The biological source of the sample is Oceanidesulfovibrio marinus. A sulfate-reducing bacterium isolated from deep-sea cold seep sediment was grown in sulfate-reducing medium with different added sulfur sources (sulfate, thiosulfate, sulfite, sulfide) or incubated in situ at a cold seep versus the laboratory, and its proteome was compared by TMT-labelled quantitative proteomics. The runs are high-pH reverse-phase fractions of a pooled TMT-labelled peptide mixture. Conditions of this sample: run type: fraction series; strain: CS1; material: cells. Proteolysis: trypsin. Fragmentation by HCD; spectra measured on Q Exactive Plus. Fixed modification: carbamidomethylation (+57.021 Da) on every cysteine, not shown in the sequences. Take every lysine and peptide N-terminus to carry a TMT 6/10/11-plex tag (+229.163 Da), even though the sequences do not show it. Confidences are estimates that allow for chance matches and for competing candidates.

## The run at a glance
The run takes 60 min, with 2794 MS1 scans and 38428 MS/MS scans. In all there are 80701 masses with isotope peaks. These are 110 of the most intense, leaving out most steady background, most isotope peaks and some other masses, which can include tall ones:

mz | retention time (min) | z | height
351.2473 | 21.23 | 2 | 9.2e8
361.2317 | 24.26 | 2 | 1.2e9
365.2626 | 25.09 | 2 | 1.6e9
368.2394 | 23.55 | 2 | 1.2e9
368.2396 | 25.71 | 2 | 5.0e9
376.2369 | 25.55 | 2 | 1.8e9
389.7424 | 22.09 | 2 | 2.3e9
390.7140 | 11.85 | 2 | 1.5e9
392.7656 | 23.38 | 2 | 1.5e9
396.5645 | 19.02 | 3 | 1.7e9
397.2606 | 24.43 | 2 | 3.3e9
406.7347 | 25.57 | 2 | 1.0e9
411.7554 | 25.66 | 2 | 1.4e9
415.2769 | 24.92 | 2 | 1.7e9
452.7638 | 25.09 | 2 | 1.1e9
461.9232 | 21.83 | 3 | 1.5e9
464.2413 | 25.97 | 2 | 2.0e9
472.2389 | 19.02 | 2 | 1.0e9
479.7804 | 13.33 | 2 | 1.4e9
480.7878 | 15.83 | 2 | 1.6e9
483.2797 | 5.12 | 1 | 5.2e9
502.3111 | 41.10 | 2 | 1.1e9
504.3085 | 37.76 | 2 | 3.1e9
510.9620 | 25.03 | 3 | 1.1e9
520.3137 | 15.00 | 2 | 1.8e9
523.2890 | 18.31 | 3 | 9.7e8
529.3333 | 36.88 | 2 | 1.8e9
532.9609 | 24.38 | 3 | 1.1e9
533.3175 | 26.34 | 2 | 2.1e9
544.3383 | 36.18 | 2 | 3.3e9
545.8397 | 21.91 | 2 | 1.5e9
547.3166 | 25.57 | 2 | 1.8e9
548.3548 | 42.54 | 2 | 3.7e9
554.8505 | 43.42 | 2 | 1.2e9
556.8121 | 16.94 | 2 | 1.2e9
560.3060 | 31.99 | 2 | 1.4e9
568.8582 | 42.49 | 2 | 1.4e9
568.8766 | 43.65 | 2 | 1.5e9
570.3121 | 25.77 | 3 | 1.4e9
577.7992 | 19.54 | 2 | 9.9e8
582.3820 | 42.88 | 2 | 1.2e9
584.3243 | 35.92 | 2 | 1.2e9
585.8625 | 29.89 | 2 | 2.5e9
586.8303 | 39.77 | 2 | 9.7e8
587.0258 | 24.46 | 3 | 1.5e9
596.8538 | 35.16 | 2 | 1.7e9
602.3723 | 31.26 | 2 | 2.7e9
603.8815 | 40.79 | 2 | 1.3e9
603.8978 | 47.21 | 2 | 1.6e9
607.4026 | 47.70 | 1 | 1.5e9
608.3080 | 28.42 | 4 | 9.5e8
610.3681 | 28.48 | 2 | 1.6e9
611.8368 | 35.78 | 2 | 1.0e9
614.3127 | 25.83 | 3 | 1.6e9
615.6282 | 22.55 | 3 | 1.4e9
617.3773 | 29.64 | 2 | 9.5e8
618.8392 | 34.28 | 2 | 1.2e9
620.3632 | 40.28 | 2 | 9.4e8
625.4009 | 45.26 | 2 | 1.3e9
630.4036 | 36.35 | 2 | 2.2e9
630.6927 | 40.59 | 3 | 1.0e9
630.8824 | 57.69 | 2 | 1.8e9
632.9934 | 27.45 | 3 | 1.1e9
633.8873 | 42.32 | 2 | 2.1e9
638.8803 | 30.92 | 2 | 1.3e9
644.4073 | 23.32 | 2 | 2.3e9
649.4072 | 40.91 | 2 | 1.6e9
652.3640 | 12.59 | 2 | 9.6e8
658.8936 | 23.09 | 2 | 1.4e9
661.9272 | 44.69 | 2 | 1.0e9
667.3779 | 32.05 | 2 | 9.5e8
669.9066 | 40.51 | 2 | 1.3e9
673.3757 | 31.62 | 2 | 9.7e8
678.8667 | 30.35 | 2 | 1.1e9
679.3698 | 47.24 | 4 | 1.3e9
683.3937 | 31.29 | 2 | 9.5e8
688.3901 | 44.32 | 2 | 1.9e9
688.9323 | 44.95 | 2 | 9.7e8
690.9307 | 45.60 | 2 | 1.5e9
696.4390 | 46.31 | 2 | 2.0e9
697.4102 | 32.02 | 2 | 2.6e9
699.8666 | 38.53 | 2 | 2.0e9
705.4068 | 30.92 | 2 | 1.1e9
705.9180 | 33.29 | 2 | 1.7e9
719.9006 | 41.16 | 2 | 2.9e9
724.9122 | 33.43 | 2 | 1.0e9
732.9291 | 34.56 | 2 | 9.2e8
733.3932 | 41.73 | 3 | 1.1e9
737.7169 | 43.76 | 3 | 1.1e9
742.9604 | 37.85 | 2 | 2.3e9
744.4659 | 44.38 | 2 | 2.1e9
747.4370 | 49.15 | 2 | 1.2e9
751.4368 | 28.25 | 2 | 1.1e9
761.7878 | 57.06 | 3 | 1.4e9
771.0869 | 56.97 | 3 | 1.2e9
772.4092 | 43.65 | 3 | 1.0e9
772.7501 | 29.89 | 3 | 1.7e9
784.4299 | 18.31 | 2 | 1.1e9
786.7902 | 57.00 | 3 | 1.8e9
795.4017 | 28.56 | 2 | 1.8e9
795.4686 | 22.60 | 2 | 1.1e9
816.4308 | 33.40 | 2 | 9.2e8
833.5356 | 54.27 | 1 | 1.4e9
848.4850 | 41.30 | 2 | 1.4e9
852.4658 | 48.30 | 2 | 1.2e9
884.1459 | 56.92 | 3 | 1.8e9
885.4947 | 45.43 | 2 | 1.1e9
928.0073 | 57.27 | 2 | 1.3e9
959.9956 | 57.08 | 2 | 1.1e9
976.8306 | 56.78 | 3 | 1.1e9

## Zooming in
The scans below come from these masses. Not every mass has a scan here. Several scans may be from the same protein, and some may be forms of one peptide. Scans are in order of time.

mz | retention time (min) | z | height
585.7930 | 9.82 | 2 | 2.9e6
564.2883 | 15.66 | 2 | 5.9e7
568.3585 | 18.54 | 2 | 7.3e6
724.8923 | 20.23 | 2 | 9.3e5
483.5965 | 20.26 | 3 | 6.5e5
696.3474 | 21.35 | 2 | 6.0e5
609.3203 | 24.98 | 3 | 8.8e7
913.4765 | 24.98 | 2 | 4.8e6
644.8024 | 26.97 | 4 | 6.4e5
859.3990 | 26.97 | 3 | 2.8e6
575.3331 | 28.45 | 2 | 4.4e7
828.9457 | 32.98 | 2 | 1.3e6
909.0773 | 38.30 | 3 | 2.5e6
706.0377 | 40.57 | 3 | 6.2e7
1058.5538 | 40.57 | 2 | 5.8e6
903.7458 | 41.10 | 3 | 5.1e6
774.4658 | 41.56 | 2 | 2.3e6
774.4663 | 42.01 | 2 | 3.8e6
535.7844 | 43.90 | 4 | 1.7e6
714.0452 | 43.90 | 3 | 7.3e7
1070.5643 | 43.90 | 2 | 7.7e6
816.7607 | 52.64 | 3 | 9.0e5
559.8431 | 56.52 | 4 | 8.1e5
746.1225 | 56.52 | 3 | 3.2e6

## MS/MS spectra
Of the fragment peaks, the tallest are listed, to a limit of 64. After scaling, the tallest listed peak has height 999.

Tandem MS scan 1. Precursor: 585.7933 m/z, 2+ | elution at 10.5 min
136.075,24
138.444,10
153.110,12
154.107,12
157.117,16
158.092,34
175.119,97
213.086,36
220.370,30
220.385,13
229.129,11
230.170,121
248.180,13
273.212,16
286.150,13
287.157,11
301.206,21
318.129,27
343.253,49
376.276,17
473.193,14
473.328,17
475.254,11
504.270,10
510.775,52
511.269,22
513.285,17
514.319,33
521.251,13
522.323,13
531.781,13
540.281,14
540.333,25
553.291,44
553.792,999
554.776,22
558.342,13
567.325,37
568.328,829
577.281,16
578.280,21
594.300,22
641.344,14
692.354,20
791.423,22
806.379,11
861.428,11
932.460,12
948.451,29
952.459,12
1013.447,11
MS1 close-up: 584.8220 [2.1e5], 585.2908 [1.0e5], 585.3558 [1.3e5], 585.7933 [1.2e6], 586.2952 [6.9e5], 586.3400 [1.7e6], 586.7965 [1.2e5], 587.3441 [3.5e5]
Peptide: AM[+15.9949]EQYGAR (prob. 0.90)
From: Disulfide reductase (DQK91_21720, A0A6P1ZBR9)
Marked peaks: {"553.792": "p-CH4SO²⁺", "230.170": "whole tag", "175.119": "y(1)", "158.092": "y(1)-NH3", "136.075": "imm Y", "594.300": "y(5)", "301.206": "b(1)", "513.285": "b(3)-CH4SO", "577.281": "b(3)", "273.212": "a(1)", "641.344": "b(4)-CH4SO", "286.150": "y(3)-NH3", "861.428": "b(6)-CH4SO", "229.129": "y(2)-NH3", "806.379": "y(7)-CH4SO"}

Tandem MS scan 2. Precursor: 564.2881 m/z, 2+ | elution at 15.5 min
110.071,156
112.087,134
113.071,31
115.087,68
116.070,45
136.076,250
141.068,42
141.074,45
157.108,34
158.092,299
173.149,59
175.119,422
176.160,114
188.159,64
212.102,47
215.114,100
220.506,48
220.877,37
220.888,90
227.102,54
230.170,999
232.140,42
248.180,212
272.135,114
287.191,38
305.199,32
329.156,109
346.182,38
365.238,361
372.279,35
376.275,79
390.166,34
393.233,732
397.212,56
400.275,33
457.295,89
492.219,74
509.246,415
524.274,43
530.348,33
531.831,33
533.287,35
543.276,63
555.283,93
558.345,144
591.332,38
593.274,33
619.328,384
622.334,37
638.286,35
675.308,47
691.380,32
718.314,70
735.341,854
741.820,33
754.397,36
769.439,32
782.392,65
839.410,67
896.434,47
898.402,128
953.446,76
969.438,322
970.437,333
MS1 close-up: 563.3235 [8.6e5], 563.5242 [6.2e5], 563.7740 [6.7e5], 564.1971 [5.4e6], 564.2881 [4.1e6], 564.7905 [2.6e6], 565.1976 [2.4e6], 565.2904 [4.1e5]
Peptide: YPEYGGGR (prob. 0.99)
From: Disulfide reductase (DQK91_21720, A0A6P1ZBR9)
Marked peaks: {"230.170": "whole tag", "735.341": "y(7)", "393.233": "b(1)", "175.119": "y(1)", "509.246": "y(5)", "619.328": "b(3)", "365.238": "a(1)", "158.092": "y(1)-NH3", "136.076": "imm Y", "112.087": "imm R-NH3", "272.135": "y(3)-NH3", "329.156": "y(4)-NH3", "215.114": "y(2)-NH3", "555.283": "p-H2O²⁺", "492.219": "y(5)-NH3", "718.314": "y(7)-NH3", "839.410": "b(5)", "782.392": "b(4)", "227.102": "internal PE", "896.434": "b(6)", "232.140": "y(2)", "591.332": "a(3)", "346.182": "y(4)", "754.397": "a(4)", "638.286": "y(6)", "157.108": "y(1)-H2O", "390.166": "internal PEY"}

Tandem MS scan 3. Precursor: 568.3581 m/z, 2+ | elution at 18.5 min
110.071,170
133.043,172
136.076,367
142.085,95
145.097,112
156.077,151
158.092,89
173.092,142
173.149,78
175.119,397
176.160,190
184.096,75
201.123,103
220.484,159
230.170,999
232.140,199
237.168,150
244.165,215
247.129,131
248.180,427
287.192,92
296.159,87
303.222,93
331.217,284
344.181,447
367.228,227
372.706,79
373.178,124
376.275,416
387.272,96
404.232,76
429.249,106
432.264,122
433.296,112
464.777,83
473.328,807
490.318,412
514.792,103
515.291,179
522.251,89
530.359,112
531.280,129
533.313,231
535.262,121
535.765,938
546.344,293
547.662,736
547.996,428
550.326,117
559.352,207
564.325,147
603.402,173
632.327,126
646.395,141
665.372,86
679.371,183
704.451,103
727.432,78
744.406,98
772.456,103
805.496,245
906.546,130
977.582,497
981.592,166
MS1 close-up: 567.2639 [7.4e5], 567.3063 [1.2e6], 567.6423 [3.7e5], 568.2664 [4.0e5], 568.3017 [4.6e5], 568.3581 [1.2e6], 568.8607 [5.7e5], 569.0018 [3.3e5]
Peptide: TTTIGGK (prob. 0.99)
From: Disulfide reductase (DQK91_21720, A0A6P1ZBR9)
Marked peaks: {"230.170": "whole tag", "376.275": "y(1)", "490.318": "y(3)", "331.217": "b(1)", "805.496": "y(6)", "533.313": "b(3)", "559.352": "p-H2O²⁺", "603.402": "y(4)", "646.395": "b(4)", "432.264": "b(2)", "433.296": "y(2)", "704.451": "y(5)", "303.222": "a(1)"}

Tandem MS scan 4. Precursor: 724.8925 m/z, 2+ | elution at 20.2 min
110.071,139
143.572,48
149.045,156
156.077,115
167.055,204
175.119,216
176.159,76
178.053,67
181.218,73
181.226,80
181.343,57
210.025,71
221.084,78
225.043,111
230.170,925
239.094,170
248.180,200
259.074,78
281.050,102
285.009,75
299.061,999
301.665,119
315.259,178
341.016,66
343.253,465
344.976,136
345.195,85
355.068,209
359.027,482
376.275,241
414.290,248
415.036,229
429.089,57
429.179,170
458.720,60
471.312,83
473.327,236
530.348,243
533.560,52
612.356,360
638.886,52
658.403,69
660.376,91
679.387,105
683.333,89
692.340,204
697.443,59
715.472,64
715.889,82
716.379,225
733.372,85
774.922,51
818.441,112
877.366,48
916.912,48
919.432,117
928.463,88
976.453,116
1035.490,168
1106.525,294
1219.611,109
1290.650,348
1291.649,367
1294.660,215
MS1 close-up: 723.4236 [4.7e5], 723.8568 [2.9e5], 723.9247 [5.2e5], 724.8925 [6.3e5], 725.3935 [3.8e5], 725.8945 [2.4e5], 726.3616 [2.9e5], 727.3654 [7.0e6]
Peptide: LAGCCQGPK (prob. 0.99)
From: Disulfide reductase (DQK91_21720, A0A6P1ZBR9)
Marked peaks: {"230.170": "whole tag", "343.253": "b(1)", "1106.525": "y(8)", "414.290": "b(2)", "530.348": "y(3)", "376.275": "y(1)", "473.327": "y(2)", "716.379": "p-NH3²⁺", "315.259": "a(1)", "1035.490": "y(7)", "919.432": "b(6)", "976.453": "b(7)", "818.441": "y(5)", "471.312": "b(3)", "715.889": "p-H2O²⁺", "658.403": "y(4)"}

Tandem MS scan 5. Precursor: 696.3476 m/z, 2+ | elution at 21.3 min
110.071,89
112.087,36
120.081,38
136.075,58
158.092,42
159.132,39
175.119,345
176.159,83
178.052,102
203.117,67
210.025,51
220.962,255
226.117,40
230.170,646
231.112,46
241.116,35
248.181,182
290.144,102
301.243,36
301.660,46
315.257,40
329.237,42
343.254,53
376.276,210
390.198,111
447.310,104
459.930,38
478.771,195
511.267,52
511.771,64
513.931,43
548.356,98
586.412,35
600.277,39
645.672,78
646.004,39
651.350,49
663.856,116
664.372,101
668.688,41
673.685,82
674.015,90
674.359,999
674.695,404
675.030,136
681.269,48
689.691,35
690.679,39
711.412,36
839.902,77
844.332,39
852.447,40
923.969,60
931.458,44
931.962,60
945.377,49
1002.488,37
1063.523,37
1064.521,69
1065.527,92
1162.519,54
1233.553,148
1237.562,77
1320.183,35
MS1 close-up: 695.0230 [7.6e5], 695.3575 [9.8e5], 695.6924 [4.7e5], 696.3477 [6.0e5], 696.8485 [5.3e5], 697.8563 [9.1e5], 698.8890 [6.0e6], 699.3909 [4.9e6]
Peptide: CCMYTAK (prob. 0.70)
From: Disulfide reductase (DQK91_21720, A0A6P1ZBR9), if the peptide is right
Marked peaks: {"230.170": "whole tag", "376.276": "y(1)", "390.198": "b(1)", "447.310": "y(2)", "548.356": "y(3)", "136.075": "imm Y", "945.377": "b(5)", "681.269": "b(3)", "844.332": "b(4)", "1002.488": "y(6)", "711.412": "y(4)"}

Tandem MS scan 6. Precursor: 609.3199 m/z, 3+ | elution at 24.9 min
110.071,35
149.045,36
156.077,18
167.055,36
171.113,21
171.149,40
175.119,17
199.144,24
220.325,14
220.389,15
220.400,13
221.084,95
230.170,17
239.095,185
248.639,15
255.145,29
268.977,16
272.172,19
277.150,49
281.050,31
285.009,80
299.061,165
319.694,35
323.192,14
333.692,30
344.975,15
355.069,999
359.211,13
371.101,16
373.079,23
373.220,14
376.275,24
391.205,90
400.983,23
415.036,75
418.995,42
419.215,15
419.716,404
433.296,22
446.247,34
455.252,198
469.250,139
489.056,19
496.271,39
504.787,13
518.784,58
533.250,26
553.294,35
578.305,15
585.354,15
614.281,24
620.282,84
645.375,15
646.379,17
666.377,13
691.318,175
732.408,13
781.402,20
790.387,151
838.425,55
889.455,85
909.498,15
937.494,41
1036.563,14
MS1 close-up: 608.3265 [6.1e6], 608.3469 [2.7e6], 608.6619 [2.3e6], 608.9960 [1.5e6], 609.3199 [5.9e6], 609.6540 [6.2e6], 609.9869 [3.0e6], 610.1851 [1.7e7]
Peptide: EHGLDGVVVASCTPR (prob. 0.99)
From: Disulfide reductase (DQK91_21720, A0A6P1ZBR9)
Marked peaks: {"419.716": "b(6)²⁺", "691.318": "y(6)", "790.387": "y(7)", "469.250": "b(7)²⁺", "391.205": "b(5)²⁺", "889.455": "y(8)", "620.282": "y(5)", "518.784": "b(8)²⁺", "838.425": "b(6)", "277.150": "b(3)²⁺", "937.494": "b(7)", "496.271": "b(2)", "553.294": "b(3)", "110.071": "imm H", "333.692": "b(4)²⁺", "255.145": "y(2)-NH3", "533.250": "y(4)", "781.402": "b(5)", "272.172": "y(2)", "175.119": "y(1)", "230.170": "whole tag", "248.639": "b(2)²⁺", "909.498": "a(7)", "1036.563": "b(8)", "373.220": "y(3)", "666.377": "b(4)", "359.211": "b(1)"}

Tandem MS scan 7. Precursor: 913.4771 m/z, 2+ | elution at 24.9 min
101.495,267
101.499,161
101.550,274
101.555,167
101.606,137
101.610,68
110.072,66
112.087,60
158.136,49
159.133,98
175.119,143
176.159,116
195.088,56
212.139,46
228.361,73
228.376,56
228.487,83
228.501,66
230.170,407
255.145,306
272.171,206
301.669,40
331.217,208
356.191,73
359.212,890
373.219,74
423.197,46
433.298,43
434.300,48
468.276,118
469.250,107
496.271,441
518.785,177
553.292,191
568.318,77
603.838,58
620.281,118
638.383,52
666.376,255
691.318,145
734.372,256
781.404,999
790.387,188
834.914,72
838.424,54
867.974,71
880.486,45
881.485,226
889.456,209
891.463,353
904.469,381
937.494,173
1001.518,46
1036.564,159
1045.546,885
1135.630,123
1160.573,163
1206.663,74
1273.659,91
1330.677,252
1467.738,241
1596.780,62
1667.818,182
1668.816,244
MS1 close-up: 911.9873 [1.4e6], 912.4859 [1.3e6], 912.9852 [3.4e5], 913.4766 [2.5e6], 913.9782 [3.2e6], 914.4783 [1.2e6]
Same neutral mass as scan 6, at another charge and at about the same time. The peaks in common include that scan's b(8)²⁺, y(1), y(2), y(3), y(5), y(6), y(7) and y(8).
Peptide: EHGLDGVVVASCTPR (prob. 0.99)
From: Disulfide reductase (DQK91_21720, A0A6P1ZBR9)
Marked peaks: {"781.404": "b(5)", "359.212": "b(1)", "1045.546": "y(10)", "496.271": "b(2)", "230.170": "whole tag", "904.469": "p-H2O²⁺", "255.145": "y(2)-NH3", "734.372": "y(14)²⁺", "666.376": "b(4)", "1330.677": "y(13)", "1467.738": "y(14)", "889.456": "y(8)", "331.217": "a(1)", "272.171": "y(2)", "553.292": "b(3)", "790.387": "y(7)", "518.785": "b(8)²⁺", "937.494": "b(7)", "1160.573": "y(11)", "1036.564": "b(8)", "691.318": "y(6)", "175.119": "y(1)", "1135.630": "b(9)", "620.281": "y(5)", "468.276": "a(2)", "469.250": "b(7)²⁺", "1273.659": "y(12)", "568.318": "b(9)²⁺", "1206.663": "b(10)", "373.219": "y(3)", "356.191": "y(3)-NH3", "110.072": "imm H", "112.087": "imm R-NH3", "603.838": "b(10)²⁺", "195.088": "internal HG", "838.424": "b(6)", "638.383": "a(4)", "423.197": "internal HGLD"}

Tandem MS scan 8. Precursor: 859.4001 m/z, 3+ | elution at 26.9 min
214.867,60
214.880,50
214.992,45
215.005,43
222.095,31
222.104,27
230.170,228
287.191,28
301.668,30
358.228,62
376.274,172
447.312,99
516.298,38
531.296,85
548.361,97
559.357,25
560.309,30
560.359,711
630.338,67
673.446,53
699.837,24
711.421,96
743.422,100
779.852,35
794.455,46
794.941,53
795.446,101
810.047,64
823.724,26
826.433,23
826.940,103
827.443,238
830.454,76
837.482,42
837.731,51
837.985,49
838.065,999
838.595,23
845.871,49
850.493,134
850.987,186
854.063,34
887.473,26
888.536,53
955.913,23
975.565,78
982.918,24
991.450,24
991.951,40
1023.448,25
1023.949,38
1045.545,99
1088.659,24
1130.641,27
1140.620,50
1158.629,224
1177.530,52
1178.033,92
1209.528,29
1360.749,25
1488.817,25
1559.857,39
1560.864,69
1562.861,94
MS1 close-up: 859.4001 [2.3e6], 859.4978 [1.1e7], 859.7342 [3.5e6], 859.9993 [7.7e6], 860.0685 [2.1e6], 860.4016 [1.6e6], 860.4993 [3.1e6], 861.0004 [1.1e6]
Peptide: SVDRPYCSGFCCM[+15.9949]YTAK (prob. 0.90)
From: Disulfide reductase (DQK91_21720, A0A6P1ZBR9)
Marked peaks: {"838.065": "p-CH4SO³⁺", "230.170": "whole tag", "376.274": "y(1)", "447.312": "y(2)", "548.361": "y(3)", "711.421": "y(4)", "531.296": "b(3)", "794.455": "y(5)-CH4SO", "991.951": "y(14)-CH4SO²⁺ M+1", "1023.949": "y(14)²⁺ M+1", "779.852": "b(11)²⁺", "1023.448": "y(14)²⁺", "991.450": "y(14)-CH4SO²⁺", "699.837": "b(10)²⁺"}
Further peaks fit a co-eluting peptide: GAGTNLSGGTIPSK, charge 2, m/z 859.50; its peaks: b(2) 358.228, b(4) 516.298, y(3) 560.359, b(5) 630.338, y(4) 673.446, b(6) 743.422, b(7) 830.454, b(8) 887.473, y(7) 888.536, y(8) 975.565, b(10) 1045.545, b(11) 1158.629

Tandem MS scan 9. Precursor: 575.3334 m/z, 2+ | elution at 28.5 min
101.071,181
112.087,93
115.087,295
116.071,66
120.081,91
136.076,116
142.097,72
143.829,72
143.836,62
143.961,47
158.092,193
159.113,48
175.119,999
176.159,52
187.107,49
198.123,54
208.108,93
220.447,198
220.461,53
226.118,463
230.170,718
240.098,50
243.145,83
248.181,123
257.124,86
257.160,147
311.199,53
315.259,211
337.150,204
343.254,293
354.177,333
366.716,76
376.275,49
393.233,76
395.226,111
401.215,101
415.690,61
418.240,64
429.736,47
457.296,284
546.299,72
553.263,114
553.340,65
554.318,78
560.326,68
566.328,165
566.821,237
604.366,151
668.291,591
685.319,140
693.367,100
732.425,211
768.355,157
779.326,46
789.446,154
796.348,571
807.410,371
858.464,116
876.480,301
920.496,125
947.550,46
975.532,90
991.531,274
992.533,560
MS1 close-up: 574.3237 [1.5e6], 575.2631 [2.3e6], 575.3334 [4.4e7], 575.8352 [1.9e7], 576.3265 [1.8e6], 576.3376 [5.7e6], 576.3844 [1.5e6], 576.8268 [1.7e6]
Peptide: LNFQGSVR (prob. 0.99)
From: Polymer-forming cytoskeletal protein (DQK91_04625, A0A6P1ZJQ1)
Marked peaks: {"175.119": "y(1)", "230.170": "whole tag", "807.410": "y(7)", "876.480": "b(6)", "343.254": "b(1)", "457.296": "b(2)", "566.821": "p-NH3²⁺", "315.259": "a(1)", "732.425": "b(4)", "158.092": "y(1)-NH3", "101.071": "imm Q", "566.328": "p-H2O²⁺", "789.446": "b(5)", "604.366": "b(3)", "257.160": "y(2)-NH3", "858.464": "b(6)-H2O", "401.215": "y(4)-NH3", "693.367": "y(6)", "112.087": "imm R-NH3", "120.081": "imm F", "546.299": "y(5)", "418.240": "y(4)"}

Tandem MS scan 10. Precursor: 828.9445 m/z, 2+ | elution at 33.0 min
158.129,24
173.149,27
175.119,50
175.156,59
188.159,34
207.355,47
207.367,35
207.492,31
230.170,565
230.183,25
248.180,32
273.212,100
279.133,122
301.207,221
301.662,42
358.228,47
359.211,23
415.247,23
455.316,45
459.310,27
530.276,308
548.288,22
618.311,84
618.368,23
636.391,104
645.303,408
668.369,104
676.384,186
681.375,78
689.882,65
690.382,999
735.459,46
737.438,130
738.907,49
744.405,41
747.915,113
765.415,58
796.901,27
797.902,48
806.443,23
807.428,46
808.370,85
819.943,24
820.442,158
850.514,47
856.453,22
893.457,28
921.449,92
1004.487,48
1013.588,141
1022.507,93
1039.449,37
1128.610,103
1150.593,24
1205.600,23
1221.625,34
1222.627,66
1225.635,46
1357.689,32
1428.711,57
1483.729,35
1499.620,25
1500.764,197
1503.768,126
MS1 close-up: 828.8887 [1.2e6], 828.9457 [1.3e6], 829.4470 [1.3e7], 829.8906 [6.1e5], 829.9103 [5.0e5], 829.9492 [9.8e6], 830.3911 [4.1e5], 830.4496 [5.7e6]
Peptide: no reliable match

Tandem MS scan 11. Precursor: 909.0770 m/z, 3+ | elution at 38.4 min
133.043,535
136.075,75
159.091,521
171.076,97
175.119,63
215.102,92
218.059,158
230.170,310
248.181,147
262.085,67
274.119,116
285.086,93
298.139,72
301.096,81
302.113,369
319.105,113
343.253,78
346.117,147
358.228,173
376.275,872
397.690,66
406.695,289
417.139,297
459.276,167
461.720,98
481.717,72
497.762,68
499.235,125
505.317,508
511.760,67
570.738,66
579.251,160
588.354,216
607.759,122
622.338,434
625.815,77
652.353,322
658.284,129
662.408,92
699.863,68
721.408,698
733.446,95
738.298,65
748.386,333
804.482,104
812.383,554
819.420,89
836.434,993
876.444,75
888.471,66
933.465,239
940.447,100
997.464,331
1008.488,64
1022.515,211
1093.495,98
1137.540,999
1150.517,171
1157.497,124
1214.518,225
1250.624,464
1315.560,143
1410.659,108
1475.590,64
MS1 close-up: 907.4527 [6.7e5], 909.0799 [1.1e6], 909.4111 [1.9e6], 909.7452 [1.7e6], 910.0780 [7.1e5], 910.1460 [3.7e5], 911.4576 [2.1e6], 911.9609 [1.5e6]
Peptide: QTYVDWDLCTGCGQCM[+15.9949]EK (prob. 0.99)
From: Disulfide reductase (DQK91_21720, A0A6P1ZBR9)
Marked peaks: {"1137.540": "b(7)", "836.434": "b(5)", "376.275": "y(1)", "721.408": "b(4)", "812.383": "y(4)", "133.043": "imm C(cam)", "159.091": "imm W", "505.317": "y(2)", "1250.624": "b(8)", "622.338": "b(3)", "302.113": "internal DW", "748.386": "y(4)-CH4SO", "997.464": "y(6)", "652.353": "y(3)", "230.170": "whole tag", "417.139": "internal DWD", "406.695": "y(4)²⁺", "933.465": "y(6)-CH4SO", "1214.518": "y(8)", "588.354": "y(3)-CH4SO", "1022.515": "b(6)", "358.228": "b(1)", "1150.517": "y(8)-CH4SO", "459.276": "b(2)", "579.251": "y(7)²⁺", "218.059": "internal GC", "346.117": "internal CGQ", "1315.560": "y(9)", "658.284": "y(9)²⁺", "499.235": "y(6)²⁺", "1157.497": "y(7)", "607.759": "y(8)²⁺", "274.119": "internal LC", "319.105": "internal CTG", "1410.659": "b(9)", "940.447": "y(5)", "1093.495": "y(7)-CH4SO", "461.720": "y(5)-H2O²⁺", "215.102": "internal VD", "301.096": "internal CTG-H2O", "136.075": "imm Y", "876.444": "y(5)-CH4SO", "262.085": "internal CT", "397.690": "y(4)-H2O²⁺", "570.738": "y(7)-NH3²⁺", "738.298": "y(10)²⁺", "1475.590": "y(10)"}

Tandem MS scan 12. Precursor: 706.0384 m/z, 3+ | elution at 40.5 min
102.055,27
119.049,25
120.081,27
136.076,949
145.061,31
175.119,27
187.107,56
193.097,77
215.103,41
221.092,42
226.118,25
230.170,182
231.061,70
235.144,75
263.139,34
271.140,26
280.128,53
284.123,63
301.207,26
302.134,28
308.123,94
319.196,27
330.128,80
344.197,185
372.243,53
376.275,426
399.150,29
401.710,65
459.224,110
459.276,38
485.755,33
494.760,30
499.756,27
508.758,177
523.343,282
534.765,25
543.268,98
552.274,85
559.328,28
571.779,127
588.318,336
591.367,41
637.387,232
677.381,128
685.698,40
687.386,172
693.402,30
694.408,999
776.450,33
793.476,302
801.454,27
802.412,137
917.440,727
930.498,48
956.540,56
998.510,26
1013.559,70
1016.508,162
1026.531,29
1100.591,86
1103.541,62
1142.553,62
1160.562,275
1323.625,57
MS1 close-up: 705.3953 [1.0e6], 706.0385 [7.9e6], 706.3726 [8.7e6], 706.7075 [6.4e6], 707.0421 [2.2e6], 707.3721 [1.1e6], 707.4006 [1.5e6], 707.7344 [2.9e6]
Peptide: AASEVDDVSGYVGNFK (prob. 0.99)
From: Disulfide reductase (DQK91_21720, A0A6P1ZBR9)
Marked peaks: {"694.408": "y(4)", "136.076": "imm Y", "917.440": "b(7)", "376.275": "y(1)", "588.318": "b(4)", "793.476": "y(5)", "523.343": "y(2)", "1160.562": "b(10)", "637.387": "y(3)", "230.170": "whole tag", "687.386": "b(5)", "1016.508": "b(8)", "802.412": "b(6)", "677.381": "y(4)-NH3", "308.123": "internal SGY", "1100.591": "y(8)", "330.128": "internal VDD", "193.097": "internal GY-CO", "235.144": "internal YV-CO", "1013.559": "y(7)", "231.061": "internal DD", "284.123": "internal DVS-H2O", "1103.541": "b(9)", "1142.553": "b(10)-H2O", "1323.625": "b(11)", "187.107": "internal VS", "956.540": "y(6)", "372.243": "b(2)", "221.092": "internal GY", "215.103": "internal VD", "459.276": "b(3)", "263.139": "internal YV", "776.450": "y(5)-NH3", "145.061": "internal SG", "302.134": "internal DVS", "319.196": "y(3)²⁺", "102.055": "imm E", "120.081": "imm F", "271.140": "internal VGN", "301.207": "b(1)"}

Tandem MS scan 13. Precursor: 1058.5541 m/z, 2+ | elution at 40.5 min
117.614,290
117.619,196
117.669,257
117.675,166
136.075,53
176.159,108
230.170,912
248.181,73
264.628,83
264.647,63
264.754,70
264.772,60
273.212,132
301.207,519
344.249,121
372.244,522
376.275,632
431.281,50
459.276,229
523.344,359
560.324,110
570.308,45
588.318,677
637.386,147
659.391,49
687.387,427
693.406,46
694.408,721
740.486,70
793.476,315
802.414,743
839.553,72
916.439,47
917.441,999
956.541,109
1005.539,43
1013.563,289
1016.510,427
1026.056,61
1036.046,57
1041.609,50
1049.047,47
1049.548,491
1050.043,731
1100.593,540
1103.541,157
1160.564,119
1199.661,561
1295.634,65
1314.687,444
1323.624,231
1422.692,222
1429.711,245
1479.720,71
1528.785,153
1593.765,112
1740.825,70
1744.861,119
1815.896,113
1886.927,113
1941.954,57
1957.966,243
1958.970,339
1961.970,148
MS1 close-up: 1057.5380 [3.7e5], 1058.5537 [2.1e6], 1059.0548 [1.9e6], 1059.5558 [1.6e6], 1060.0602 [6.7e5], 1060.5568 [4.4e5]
Same neutral mass as scan 12, in a different charge state and at about the same time. The peaks in common include scan 12's y(1), y(2), y(3), y(4), y(5), y(6), y(7) and y(8).
Peptide: AASEVDDVSGYVGNFK (prob. 0.99)
From: Disulfide reductase (DQK91_21720, A0A6P1ZBR9)
Marked peaks: {"917.441": "b(7)", "230.170": "whole tag", "802.414": "b(6)", "1050.043": "p-NH3²⁺", "694.408": "y(4)", "588.318": "b(4)", "376.275": "y(1)", "1199.661": "y(9)", "1100.593": "y(8)", "372.244": "b(2)", "301.207": "b(1)", "1049.548": "p-H2O²⁺", "1314.687": "y(10)", "687.387": "b(5)", "1016.510": "b(8)", "523.344": "y(2)", "793.476": "y(5)", "1013.563": "y(7)", "1429.711": "y(11)", "1323.624": "b(11)", "459.276": "b(3)", "1422.692": "b(12)", "1103.541": "b(9)", "1528.785": "y(12)", "637.386": "y(3)", "273.212": "a(1)", "344.249": "a(2)", "1160.564": "b(10)", "1744.861": "y(14)", "1815.896": "y(15)", "1593.765": "b(14)", "560.324": "a(4)", "956.541": "y(6)", "1479.720": "b(13)", "1740.825": "b(15)", "1295.634": "a(11)", "136.075": "imm Y", "431.281": "a(3)", "659.391": "a(5)", "570.308": "b(4)-H2O"}

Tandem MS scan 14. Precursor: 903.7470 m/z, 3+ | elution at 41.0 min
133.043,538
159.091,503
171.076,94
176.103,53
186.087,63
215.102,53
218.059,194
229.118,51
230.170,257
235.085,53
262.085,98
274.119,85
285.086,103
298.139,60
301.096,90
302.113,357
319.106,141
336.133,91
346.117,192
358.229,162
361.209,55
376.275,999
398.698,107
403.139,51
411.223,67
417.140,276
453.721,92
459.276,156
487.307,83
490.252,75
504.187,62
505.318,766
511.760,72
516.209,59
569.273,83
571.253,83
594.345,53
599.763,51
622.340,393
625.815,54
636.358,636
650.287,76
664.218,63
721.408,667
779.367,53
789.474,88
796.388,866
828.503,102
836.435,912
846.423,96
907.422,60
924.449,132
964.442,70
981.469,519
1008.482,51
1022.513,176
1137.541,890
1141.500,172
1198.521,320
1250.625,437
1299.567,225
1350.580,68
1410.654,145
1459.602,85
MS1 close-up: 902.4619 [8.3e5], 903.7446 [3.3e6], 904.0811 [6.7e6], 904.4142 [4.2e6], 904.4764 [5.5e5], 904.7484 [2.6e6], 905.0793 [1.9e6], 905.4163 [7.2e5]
Against scan 11, the neutral mass is about 15.99 Da lighter. Shared peaks include scan 11's b(4), b(5), b(6), b(7), b(8), b(9), y(1) and y(2). Moved by the same mass, divided by the ion's charge: that scan's y(3) to 636.358, y(4) to 796.388, y(4)²⁺ to 398.698, y(5) to 924.449, y(6) to 981.469.
Peptide: QTYVDWDLCTGCGQCMEK (prob. 0.99)
From: Disulfide reductase (DQK91_21720, A0A6P1ZBR9)
Marked peaks: {"376.275": "y(1)", "836.435": "b(5)", "1137.541": "b(7)", "796.388": "y(4)", "505.318": "y(2)", "721.408": "b(4)", "636.358": "y(3)", "133.043": "imm C(cam)", "981.469": "y(6)", "159.091": "imm W", "1250.625": "b(8)", "622.340": "b(3)", "302.113": "internal DW", "1198.521": "y(8)", "417.140": "internal DWD", "230.170": "whole tag", "1299.567": "y(9)", "218.059": "internal GC", "346.117": "internal CGQ", "1022.513": "b(6)", "1141.500": "y(7)", "358.229": "b(1)", "459.276": "b(2)", "1410.654": "b(9)", "319.106": "internal CTG", "924.449": "y(5)", "398.698": "y(4)²⁺", "262.085": "internal CT", "453.721": "y(5)-H2O²⁺", "301.096": "internal CTG-H2O", "274.119": "internal LC", "1459.602": "y(10)", "487.307": "y(2)-H2O", "571.253": "y(7)²⁺", "650.287": "y(9)²⁺", "964.442": "y(6)-NH3", "186.087": "internal GQ", "907.422": "y(5)-NH3", "516.209": "internal VDWD", "215.102": "internal VD", "594.345": "a(3)", "779.367": "y(4)-NH3", "403.139": "internal GCGQ", "229.118": "internal DL", "599.763": "y(8)²⁺"}

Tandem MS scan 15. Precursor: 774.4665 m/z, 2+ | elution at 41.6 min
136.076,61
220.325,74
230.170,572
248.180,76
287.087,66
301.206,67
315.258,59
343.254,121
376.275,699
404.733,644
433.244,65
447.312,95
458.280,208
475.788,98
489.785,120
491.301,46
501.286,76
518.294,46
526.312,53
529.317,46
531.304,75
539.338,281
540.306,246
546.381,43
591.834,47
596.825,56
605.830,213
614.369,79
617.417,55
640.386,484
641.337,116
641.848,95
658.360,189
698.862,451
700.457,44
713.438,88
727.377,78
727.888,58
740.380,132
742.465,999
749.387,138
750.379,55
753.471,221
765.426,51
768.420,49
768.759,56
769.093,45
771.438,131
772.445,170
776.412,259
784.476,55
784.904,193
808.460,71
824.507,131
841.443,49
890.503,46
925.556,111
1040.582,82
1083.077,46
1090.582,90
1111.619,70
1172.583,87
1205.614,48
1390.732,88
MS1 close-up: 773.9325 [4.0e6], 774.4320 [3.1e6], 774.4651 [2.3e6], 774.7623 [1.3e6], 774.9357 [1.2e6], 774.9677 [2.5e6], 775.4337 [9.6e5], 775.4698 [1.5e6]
Peptide: AAELVAM[+15.9949]AVAK (prob. 0.90)
From: Disulfide reductase (DQK91_21720, A0A6P1ZBR9)
Marked peaks: {"742.465": "p-CH4SO²⁺", "376.275": "y(1)", "230.170": "whole tag", "447.312": "y(2)", "713.438": "b(5)", "614.369": "b(4)", "501.286": "b(3)", "301.206": "b(1)", "784.476": "b(6)", "617.417": "y(4)", "700.457": "y(5)-CH4SO", "546.381": "y(3)"}
Further peaks fit a co-eluting peptide: LDAELPGMDK, charge 2, m/z 773.93; its peaks: b(2) 458.280, y(2) 491.301, b(3) 529.317, b(4) 658.360, b(5) 771.438, y(5) 776.412

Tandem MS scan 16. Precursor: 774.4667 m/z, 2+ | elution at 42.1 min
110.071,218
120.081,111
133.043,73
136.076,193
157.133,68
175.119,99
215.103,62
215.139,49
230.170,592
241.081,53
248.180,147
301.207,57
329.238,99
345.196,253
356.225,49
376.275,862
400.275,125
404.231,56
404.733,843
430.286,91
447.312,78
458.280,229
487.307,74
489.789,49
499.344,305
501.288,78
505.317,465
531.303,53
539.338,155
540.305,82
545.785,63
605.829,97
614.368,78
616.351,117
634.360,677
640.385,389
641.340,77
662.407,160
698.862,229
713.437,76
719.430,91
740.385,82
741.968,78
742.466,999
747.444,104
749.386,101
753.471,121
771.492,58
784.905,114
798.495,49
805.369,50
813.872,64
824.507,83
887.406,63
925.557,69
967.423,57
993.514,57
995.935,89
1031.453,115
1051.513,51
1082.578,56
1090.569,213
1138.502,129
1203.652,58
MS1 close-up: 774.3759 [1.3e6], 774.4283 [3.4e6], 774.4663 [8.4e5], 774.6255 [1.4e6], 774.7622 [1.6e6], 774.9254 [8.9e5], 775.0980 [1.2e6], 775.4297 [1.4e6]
The same precursor as scan 15. Shared peaks include that scan's b(1), b(3), b(4), b(5), y(1) and y(2).
Peptide: AAELVAM[+15.9949]AVAK (prob. 0.90)
From: Disulfide reductase (DQK91_21720, A0A6P1ZBR9)
Marked peaks: {"742.466": "p-CH4SO²⁺", "376.275": "y(1)", "230.170": "whole tag", "430.286": "y(2)-NH3", "447.312": "y(2)", "614.368": "b(4)", "501.288": "b(3)", "713.437": "b(5)", "771.492": "y(6)-CH4SO", "301.207": "b(1)"}
Further peaks fit a co-eluting peptide: VAVYGCGDSSYTHFCGAVDAIEEK, charge 4, m/z 774.12; its peaks: b(2) 400.275, b(3) 499.344, y(2) 505.317, y(3) 634.360, b(4) 662.407, b(5) 719.430, y(4) 747.444, b(8) 1051.513

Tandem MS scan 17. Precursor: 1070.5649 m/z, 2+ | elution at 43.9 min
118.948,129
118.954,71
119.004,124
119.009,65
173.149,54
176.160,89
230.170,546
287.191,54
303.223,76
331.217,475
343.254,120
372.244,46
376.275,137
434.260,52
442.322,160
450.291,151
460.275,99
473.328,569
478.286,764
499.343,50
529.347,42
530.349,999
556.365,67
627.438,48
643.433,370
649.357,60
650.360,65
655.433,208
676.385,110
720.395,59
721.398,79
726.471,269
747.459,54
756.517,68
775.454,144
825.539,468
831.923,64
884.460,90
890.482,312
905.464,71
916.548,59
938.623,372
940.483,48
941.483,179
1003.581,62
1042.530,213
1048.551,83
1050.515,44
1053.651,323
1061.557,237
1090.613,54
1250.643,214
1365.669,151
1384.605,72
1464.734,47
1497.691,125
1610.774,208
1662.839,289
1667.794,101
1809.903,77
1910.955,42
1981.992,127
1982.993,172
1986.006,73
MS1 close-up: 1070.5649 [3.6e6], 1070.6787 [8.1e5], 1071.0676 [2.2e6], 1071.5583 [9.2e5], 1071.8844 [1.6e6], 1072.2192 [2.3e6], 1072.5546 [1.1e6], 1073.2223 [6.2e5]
Peptide: TFPTVDCSSCILGPK (prob. 0.99)
From: Disulfide reductase (DQK91_21720, A0A6P1ZBR9)
Marked peaks: {"530.349": "y(3)", "478.286": "b(2)", "473.328": "y(2)", "230.170": "whole tag", "331.217": "b(1)", "643.433": "y(4)", "890.482": "b(6)", "1662.839": "y(13)", "1061.557": "p-H2O²⁺", "1250.643": "y(9)", "1610.774": "b(12)", "1365.669": "y(10)", "450.291": "a(2)", "775.454": "b(5)", "376.275": "y(1)", "1497.691": "b(11)", "676.385": "b(4)", "1667.794": "b(13)", "460.275": "b(2)-H2O", "1809.903": "y(14)", "303.223": "a(1)", "1384.605": "b(10)", "905.464": "y(14)²⁺", "756.517": "y(5)", "831.923": "y(13)²⁺", "1003.581": "y(7)", "916.548": "y(6)", "747.459": "a(5)", "1090.613": "y(8)", "1464.734": "y(11)", "1050.515": "b(7)"}

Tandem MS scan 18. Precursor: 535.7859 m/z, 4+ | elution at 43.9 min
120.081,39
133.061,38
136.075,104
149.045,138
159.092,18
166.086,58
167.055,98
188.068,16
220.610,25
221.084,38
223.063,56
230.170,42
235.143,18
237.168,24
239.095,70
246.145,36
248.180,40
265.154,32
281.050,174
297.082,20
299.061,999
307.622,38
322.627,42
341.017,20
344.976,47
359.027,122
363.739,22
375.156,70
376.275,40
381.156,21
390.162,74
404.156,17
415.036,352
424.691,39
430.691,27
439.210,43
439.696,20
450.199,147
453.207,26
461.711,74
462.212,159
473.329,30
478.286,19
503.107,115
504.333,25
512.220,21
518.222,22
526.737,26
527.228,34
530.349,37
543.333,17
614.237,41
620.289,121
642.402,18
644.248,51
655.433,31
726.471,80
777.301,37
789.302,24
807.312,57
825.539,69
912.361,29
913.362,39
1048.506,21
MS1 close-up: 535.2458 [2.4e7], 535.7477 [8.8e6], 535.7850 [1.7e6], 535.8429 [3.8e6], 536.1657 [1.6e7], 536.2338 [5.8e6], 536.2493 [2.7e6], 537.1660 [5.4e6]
Same neutral mass as scan 17, at another charge and at about the same time. The peaks in common include that scan's b(2), y(1), y(2) and y(3).
Peptide: TFPTVDCSSCILGPK (prob. 0.90)
From: Disulfide reductase (DQK91_21720, A0A6P1ZBR9)
Marked peaks: {"230.170": "whole tag", "376.275": "y(1)", "120.081": "imm F", "530.349": "y(3)", "473.329": "y(2)", "237.168": "y(2)²⁺", "478.286": "b(2)"}

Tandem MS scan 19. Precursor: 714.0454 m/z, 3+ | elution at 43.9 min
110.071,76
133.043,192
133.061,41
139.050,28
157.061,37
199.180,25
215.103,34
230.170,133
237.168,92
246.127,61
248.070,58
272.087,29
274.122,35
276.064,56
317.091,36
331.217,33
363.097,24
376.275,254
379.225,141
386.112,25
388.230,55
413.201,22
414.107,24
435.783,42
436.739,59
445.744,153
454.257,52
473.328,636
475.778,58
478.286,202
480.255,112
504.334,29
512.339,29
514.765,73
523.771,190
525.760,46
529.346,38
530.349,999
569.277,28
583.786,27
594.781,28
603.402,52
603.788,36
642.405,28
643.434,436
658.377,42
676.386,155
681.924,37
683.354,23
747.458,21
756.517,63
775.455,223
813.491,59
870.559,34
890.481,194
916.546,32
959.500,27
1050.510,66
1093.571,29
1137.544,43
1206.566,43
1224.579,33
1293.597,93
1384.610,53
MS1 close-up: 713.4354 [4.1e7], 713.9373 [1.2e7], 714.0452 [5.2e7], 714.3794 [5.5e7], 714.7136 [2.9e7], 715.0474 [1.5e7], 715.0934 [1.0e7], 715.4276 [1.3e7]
Same neutral mass as scan 18, at another charge and at about the same time. The peaks in common include scan 18's b(2), y(1), y(2), y(2)²⁺ and y(3).
Peptide: TFPTVDCSSCILGPK (prob. 0.99)
From: Disulfide reductase (DQK91_21720, A0A6P1ZBR9)
Marked peaks: {"530.349": "y(3)", "473.328": "y(2)", "643.434": "y(4)", "376.275": "y(1)", "775.455": "b(5)", "478.286": "b(2)", "890.481": "b(6)", "133.043": "imm C(cam)", "676.386": "b(4)", "230.170": "whole tag", "237.168": "y(2)²⁺", "1050.510": "b(7)", "756.517": "y(5)", "246.127": "internal CI-CO", "248.070": "internal CS", "276.064": "internal DC", "1384.610": "b(10)", "1206.566": "b(9)-H2O", "1137.544": "b(8)", "658.377": "b(4)-H2O", "274.122": "internal CI", "215.103": "internal VD", "1224.579": "b(9)", "331.217": "b(1)", "916.546": "y(6)", "512.339": "y(3)-H2O", "363.097": "internal DCS", "413.201": "internal PTVD", "747.458": "a(5)"}

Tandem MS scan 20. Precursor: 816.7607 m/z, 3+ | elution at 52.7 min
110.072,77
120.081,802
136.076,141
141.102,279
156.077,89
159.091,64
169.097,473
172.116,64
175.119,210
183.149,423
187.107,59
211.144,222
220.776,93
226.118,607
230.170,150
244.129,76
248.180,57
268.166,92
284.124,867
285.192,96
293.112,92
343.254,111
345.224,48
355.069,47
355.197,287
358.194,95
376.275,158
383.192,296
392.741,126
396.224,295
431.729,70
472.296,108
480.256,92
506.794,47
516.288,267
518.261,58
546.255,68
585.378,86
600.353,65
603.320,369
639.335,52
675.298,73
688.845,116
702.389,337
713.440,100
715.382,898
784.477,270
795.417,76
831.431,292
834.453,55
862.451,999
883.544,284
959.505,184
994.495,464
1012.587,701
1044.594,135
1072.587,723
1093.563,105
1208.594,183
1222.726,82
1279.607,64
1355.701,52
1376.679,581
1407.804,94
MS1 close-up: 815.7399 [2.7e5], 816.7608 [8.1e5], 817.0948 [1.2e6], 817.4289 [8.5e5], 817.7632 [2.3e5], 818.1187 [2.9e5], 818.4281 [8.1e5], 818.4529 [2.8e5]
Peptide: LEQDFPIPADVYEVSGNGIR (prob. 0.99)
From: PilZ domain-containing protein (E8L03_04660, A0ABX6NDE7)
Marked peaks: {"862.451": "b(5)", "715.382": "b(4)", "284.124": "internal PAD", "120.081": "imm F", "1072.587": "b(7)", "226.118": "internal VSG-H2O", "1376.679": "y(13)", "169.097": "internal PA", "994.495": "y(9)", "183.149": "internal PI-CO", "603.320": "y(6)", "702.389": "y(7)", "383.192": "internal PADV", "831.431": "y(8)", "141.102": "internal PA-CO", "516.288": "y(5)", "211.144": "internal PI", "175.119": "y(1)", "959.505": "b(6)", "1208.594": "y(11)", "230.170": "whole tag", "136.076": "imm Y", "1044.594": "a(7)", "688.845": "y(13)²⁺", "343.254": "b(1)", "472.296": "b(2)", "1093.563": "y(10)", "293.112": "internal YE", "244.129": "internal VSG", "675.298": "internal PADVYE", "546.255": "internal PADVY", "600.353": "b(3)", "187.107": "internal VS", "834.453": "a(5)", "1355.701": "b(10)", "345.224": "y(3)"}

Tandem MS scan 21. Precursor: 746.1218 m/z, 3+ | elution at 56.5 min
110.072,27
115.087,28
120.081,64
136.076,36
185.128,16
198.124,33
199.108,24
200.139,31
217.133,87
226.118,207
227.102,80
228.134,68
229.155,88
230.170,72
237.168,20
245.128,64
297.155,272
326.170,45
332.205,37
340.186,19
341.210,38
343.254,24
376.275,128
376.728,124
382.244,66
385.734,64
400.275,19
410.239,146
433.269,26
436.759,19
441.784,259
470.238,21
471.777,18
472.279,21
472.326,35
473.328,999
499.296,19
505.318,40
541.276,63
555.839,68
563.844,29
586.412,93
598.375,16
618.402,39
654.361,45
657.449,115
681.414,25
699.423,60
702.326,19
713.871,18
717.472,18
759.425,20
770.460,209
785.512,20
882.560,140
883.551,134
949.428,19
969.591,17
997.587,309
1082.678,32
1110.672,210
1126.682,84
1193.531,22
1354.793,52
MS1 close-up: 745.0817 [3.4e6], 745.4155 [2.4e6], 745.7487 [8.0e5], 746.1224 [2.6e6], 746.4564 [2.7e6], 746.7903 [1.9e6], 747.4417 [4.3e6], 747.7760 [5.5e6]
Peptide: IGPTTAINIPFPQAIPK (prob. 0.99)
From: Disulfide reductase (DQK91_21720, A0A6P1ZBR9)
Marked peaks: {"473.328": "y(2)", "997.587": "b(8)", "297.155": "internal PQA", "441.784": "y(6)²⁺", "1110.672": "b(9)", "770.460": "b(6)", "226.118": "internal PQ", "410.239": "internal PQAI", "882.560": "y(6)", "883.551": "b(7)", "376.275": "y(1)", "657.449": "y(4)", "586.412": "y(3)", "217.133": "internal PF-CO", "1126.682": "y(8)", "230.170": "whole tag", "228.134": "internal IN", "120.081": "imm F", "245.128": "internal PF", "541.276": "internal PFPQA", "699.423": "b(5)", "1354.793": "b(11)", "654.361": "internal PFPQAI", "198.124": "internal PQ-CO", "1082.678": "a(9)", "200.139": "internal IN-CO", "563.844": "y(8)²⁺", "433.269": "y(6)-NH3²⁺", "681.414": "b(5)-H2O", "343.254": "b(1)", "199.108": "internal PT", "470.238": "internal PFPQ", "237.168": "y(2)²⁺", "785.512": "y(5)", "400.275": "b(2)", "969.591": "a(8)", "598.375": "b(4)", "185.128": "internal AI"}

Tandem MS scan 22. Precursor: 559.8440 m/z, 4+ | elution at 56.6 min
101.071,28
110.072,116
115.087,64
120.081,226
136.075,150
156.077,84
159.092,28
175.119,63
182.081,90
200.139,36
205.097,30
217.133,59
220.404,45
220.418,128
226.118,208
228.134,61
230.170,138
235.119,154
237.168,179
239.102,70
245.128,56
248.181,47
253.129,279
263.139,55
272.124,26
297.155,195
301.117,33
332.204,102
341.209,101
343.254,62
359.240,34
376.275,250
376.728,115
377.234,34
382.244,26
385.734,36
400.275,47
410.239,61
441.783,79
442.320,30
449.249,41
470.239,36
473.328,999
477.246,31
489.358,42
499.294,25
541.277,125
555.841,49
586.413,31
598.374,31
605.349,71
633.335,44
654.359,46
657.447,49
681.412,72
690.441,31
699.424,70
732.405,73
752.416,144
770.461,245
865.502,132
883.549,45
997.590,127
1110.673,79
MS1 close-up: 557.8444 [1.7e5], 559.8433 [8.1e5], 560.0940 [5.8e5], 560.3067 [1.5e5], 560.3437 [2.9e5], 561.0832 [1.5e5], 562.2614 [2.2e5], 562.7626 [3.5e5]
Same neutral mass as scan 21, in a different charge state and at about the same time. The peaks in common include scan 21's b(8), b(9), y(1), y(2), y(2)²⁺, y(3), y(4) and y(6)²⁺.
Peptide: IGPTTAINIPFPQAIPK (prob. 0.99)
From: Disulfide reductase (DQK91_21720, A0A6P1ZBR9)
Marked peaks: {"473.328": "y(2)", "376.275": "y(1)", "770.461": "b(6)", "120.081": "imm F", "226.118": "internal PQ", "297.155": "internal PQA", "237.168": "y(2)²⁺", "230.170": "whole tag", "997.590": "b(8)", "541.277": "internal PFPQA", "1110.673": "b(9)", "441.783": "y(6)²⁺", "681.412": "b(5)-H2O", "699.424": "b(5)", "343.254": "b(1)", "228.134": "internal IN", "410.239": "internal PQAI", "217.133": "internal PF-CO", "245.128": "internal PF", "657.447": "y(4)", "400.275": "b(2)", "654.359": "internal PFPQAI", "883.549": "b(7)", "200.139": "internal IN-CO", "470.239": "internal PFPQ", "598.374": "b(4)", "586.413": "y(3)", "101.071": "imm Q"}

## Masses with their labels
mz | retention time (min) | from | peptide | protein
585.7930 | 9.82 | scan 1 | AM[+15.9949]EQYGAR | Disulfide reductase (A0A6P1ZBR9)
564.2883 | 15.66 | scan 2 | YPEYGGGR | Disulfide reductase (A0A6P1ZBR9)
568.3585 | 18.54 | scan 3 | TTTIGGK | Disulfide reductase (A0A6P1ZBR9)
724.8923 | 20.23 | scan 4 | LAGCCQGPK | Disulfide reductase (A0A6P1ZBR9)
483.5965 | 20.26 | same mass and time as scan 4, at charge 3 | LAGCCQGPK | Disulfide reductase (A0A6P1ZBR9)
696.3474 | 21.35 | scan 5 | CCMYTAK (uncertain) | Disulfide reductase (A0A6P1ZBR9), if the peptide is right
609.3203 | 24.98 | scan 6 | EHGLDGVVVASCTPR | Disulfide reductase (A0A6P1ZBR9)
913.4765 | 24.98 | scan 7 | EHGLDGVVVASCTPR | Disulfide reductase (A0A6P1ZBR9)
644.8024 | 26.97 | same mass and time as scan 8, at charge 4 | SVDRPYCSGFCCM[+15.9949]YTAK | Disulfide reductase (A0A6P1ZBR9)
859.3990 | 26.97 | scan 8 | SVDRPYCSGFCCM[+15.9949]YTAK | Disulfide reductase (A0A6P1ZBR9)
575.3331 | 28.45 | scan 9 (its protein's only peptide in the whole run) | LNFQGSVR | Polymer-forming cytoskeletal protein (A0A6P1ZJQ1) (rests on one peptide)
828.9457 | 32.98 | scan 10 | unlabelled | -
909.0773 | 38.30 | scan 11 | QTYVDWDLCTGCGQCM[+15.9949]EK | Disulfide reductase (A0A6P1ZBR9)
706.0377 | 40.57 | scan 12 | AASEVDDVSGYVGNFK | Disulfide reductase (A0A6P1ZBR9)
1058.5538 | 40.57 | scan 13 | AASEVDDVSGYVGNFK | Disulfide reductase (A0A6P1ZBR9)
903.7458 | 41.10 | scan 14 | QTYVDWDLCTGCGQCMEK | Disulfide reductase (A0A6P1ZBR9)
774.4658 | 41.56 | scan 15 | AAELVAM[+15.9949]AVAK | Disulfide reductase (A0A6P1ZBR9)
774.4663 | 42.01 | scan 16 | AAELVAM[+15.9949]AVAK | Disulfide reductase (A0A6P1ZBR9)
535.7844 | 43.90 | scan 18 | TFPTVDCSSCILGPK | Disulfide reductase (A0A6P1ZBR9)
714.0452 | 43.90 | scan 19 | TFPTVDCSSCILGPK | Disulfide reductase (A0A6P1ZBR9)
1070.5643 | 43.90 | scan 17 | TFPTVDCSSCILGPK | Disulfide reductase (A0A6P1ZBR9)
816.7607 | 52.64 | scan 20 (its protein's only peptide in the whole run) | LEQDFPIPADVYEVSGNGIR | PilZ domain-containing protein (A0ABX6NDE7) (rests on one peptide)
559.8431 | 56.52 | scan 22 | IGPTTAINIPFPQAIPK | Disulfide reductase (A0A6P1ZBR9)
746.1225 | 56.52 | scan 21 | IGPTTAINIPFPQAIPK | Disulfide reductase (A0A6P1ZBR9)

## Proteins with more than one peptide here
- Scans 1, 2, 3, 4, 6, 7, 8, 11, 12, 13, 14, 15, 16, 17, 18, 19, 21 and 22: 11 peptides of Disulfide reductase (DQK91_21720, A0A6P1ZBR9). These scans cover residues 57-71, 114-124, 171-177, 184-198, 212-227, 234-251, 265-281, 340-347, 395-411, 446-453 and 537-545 of its 659 residues. Scan 5 may belong here too.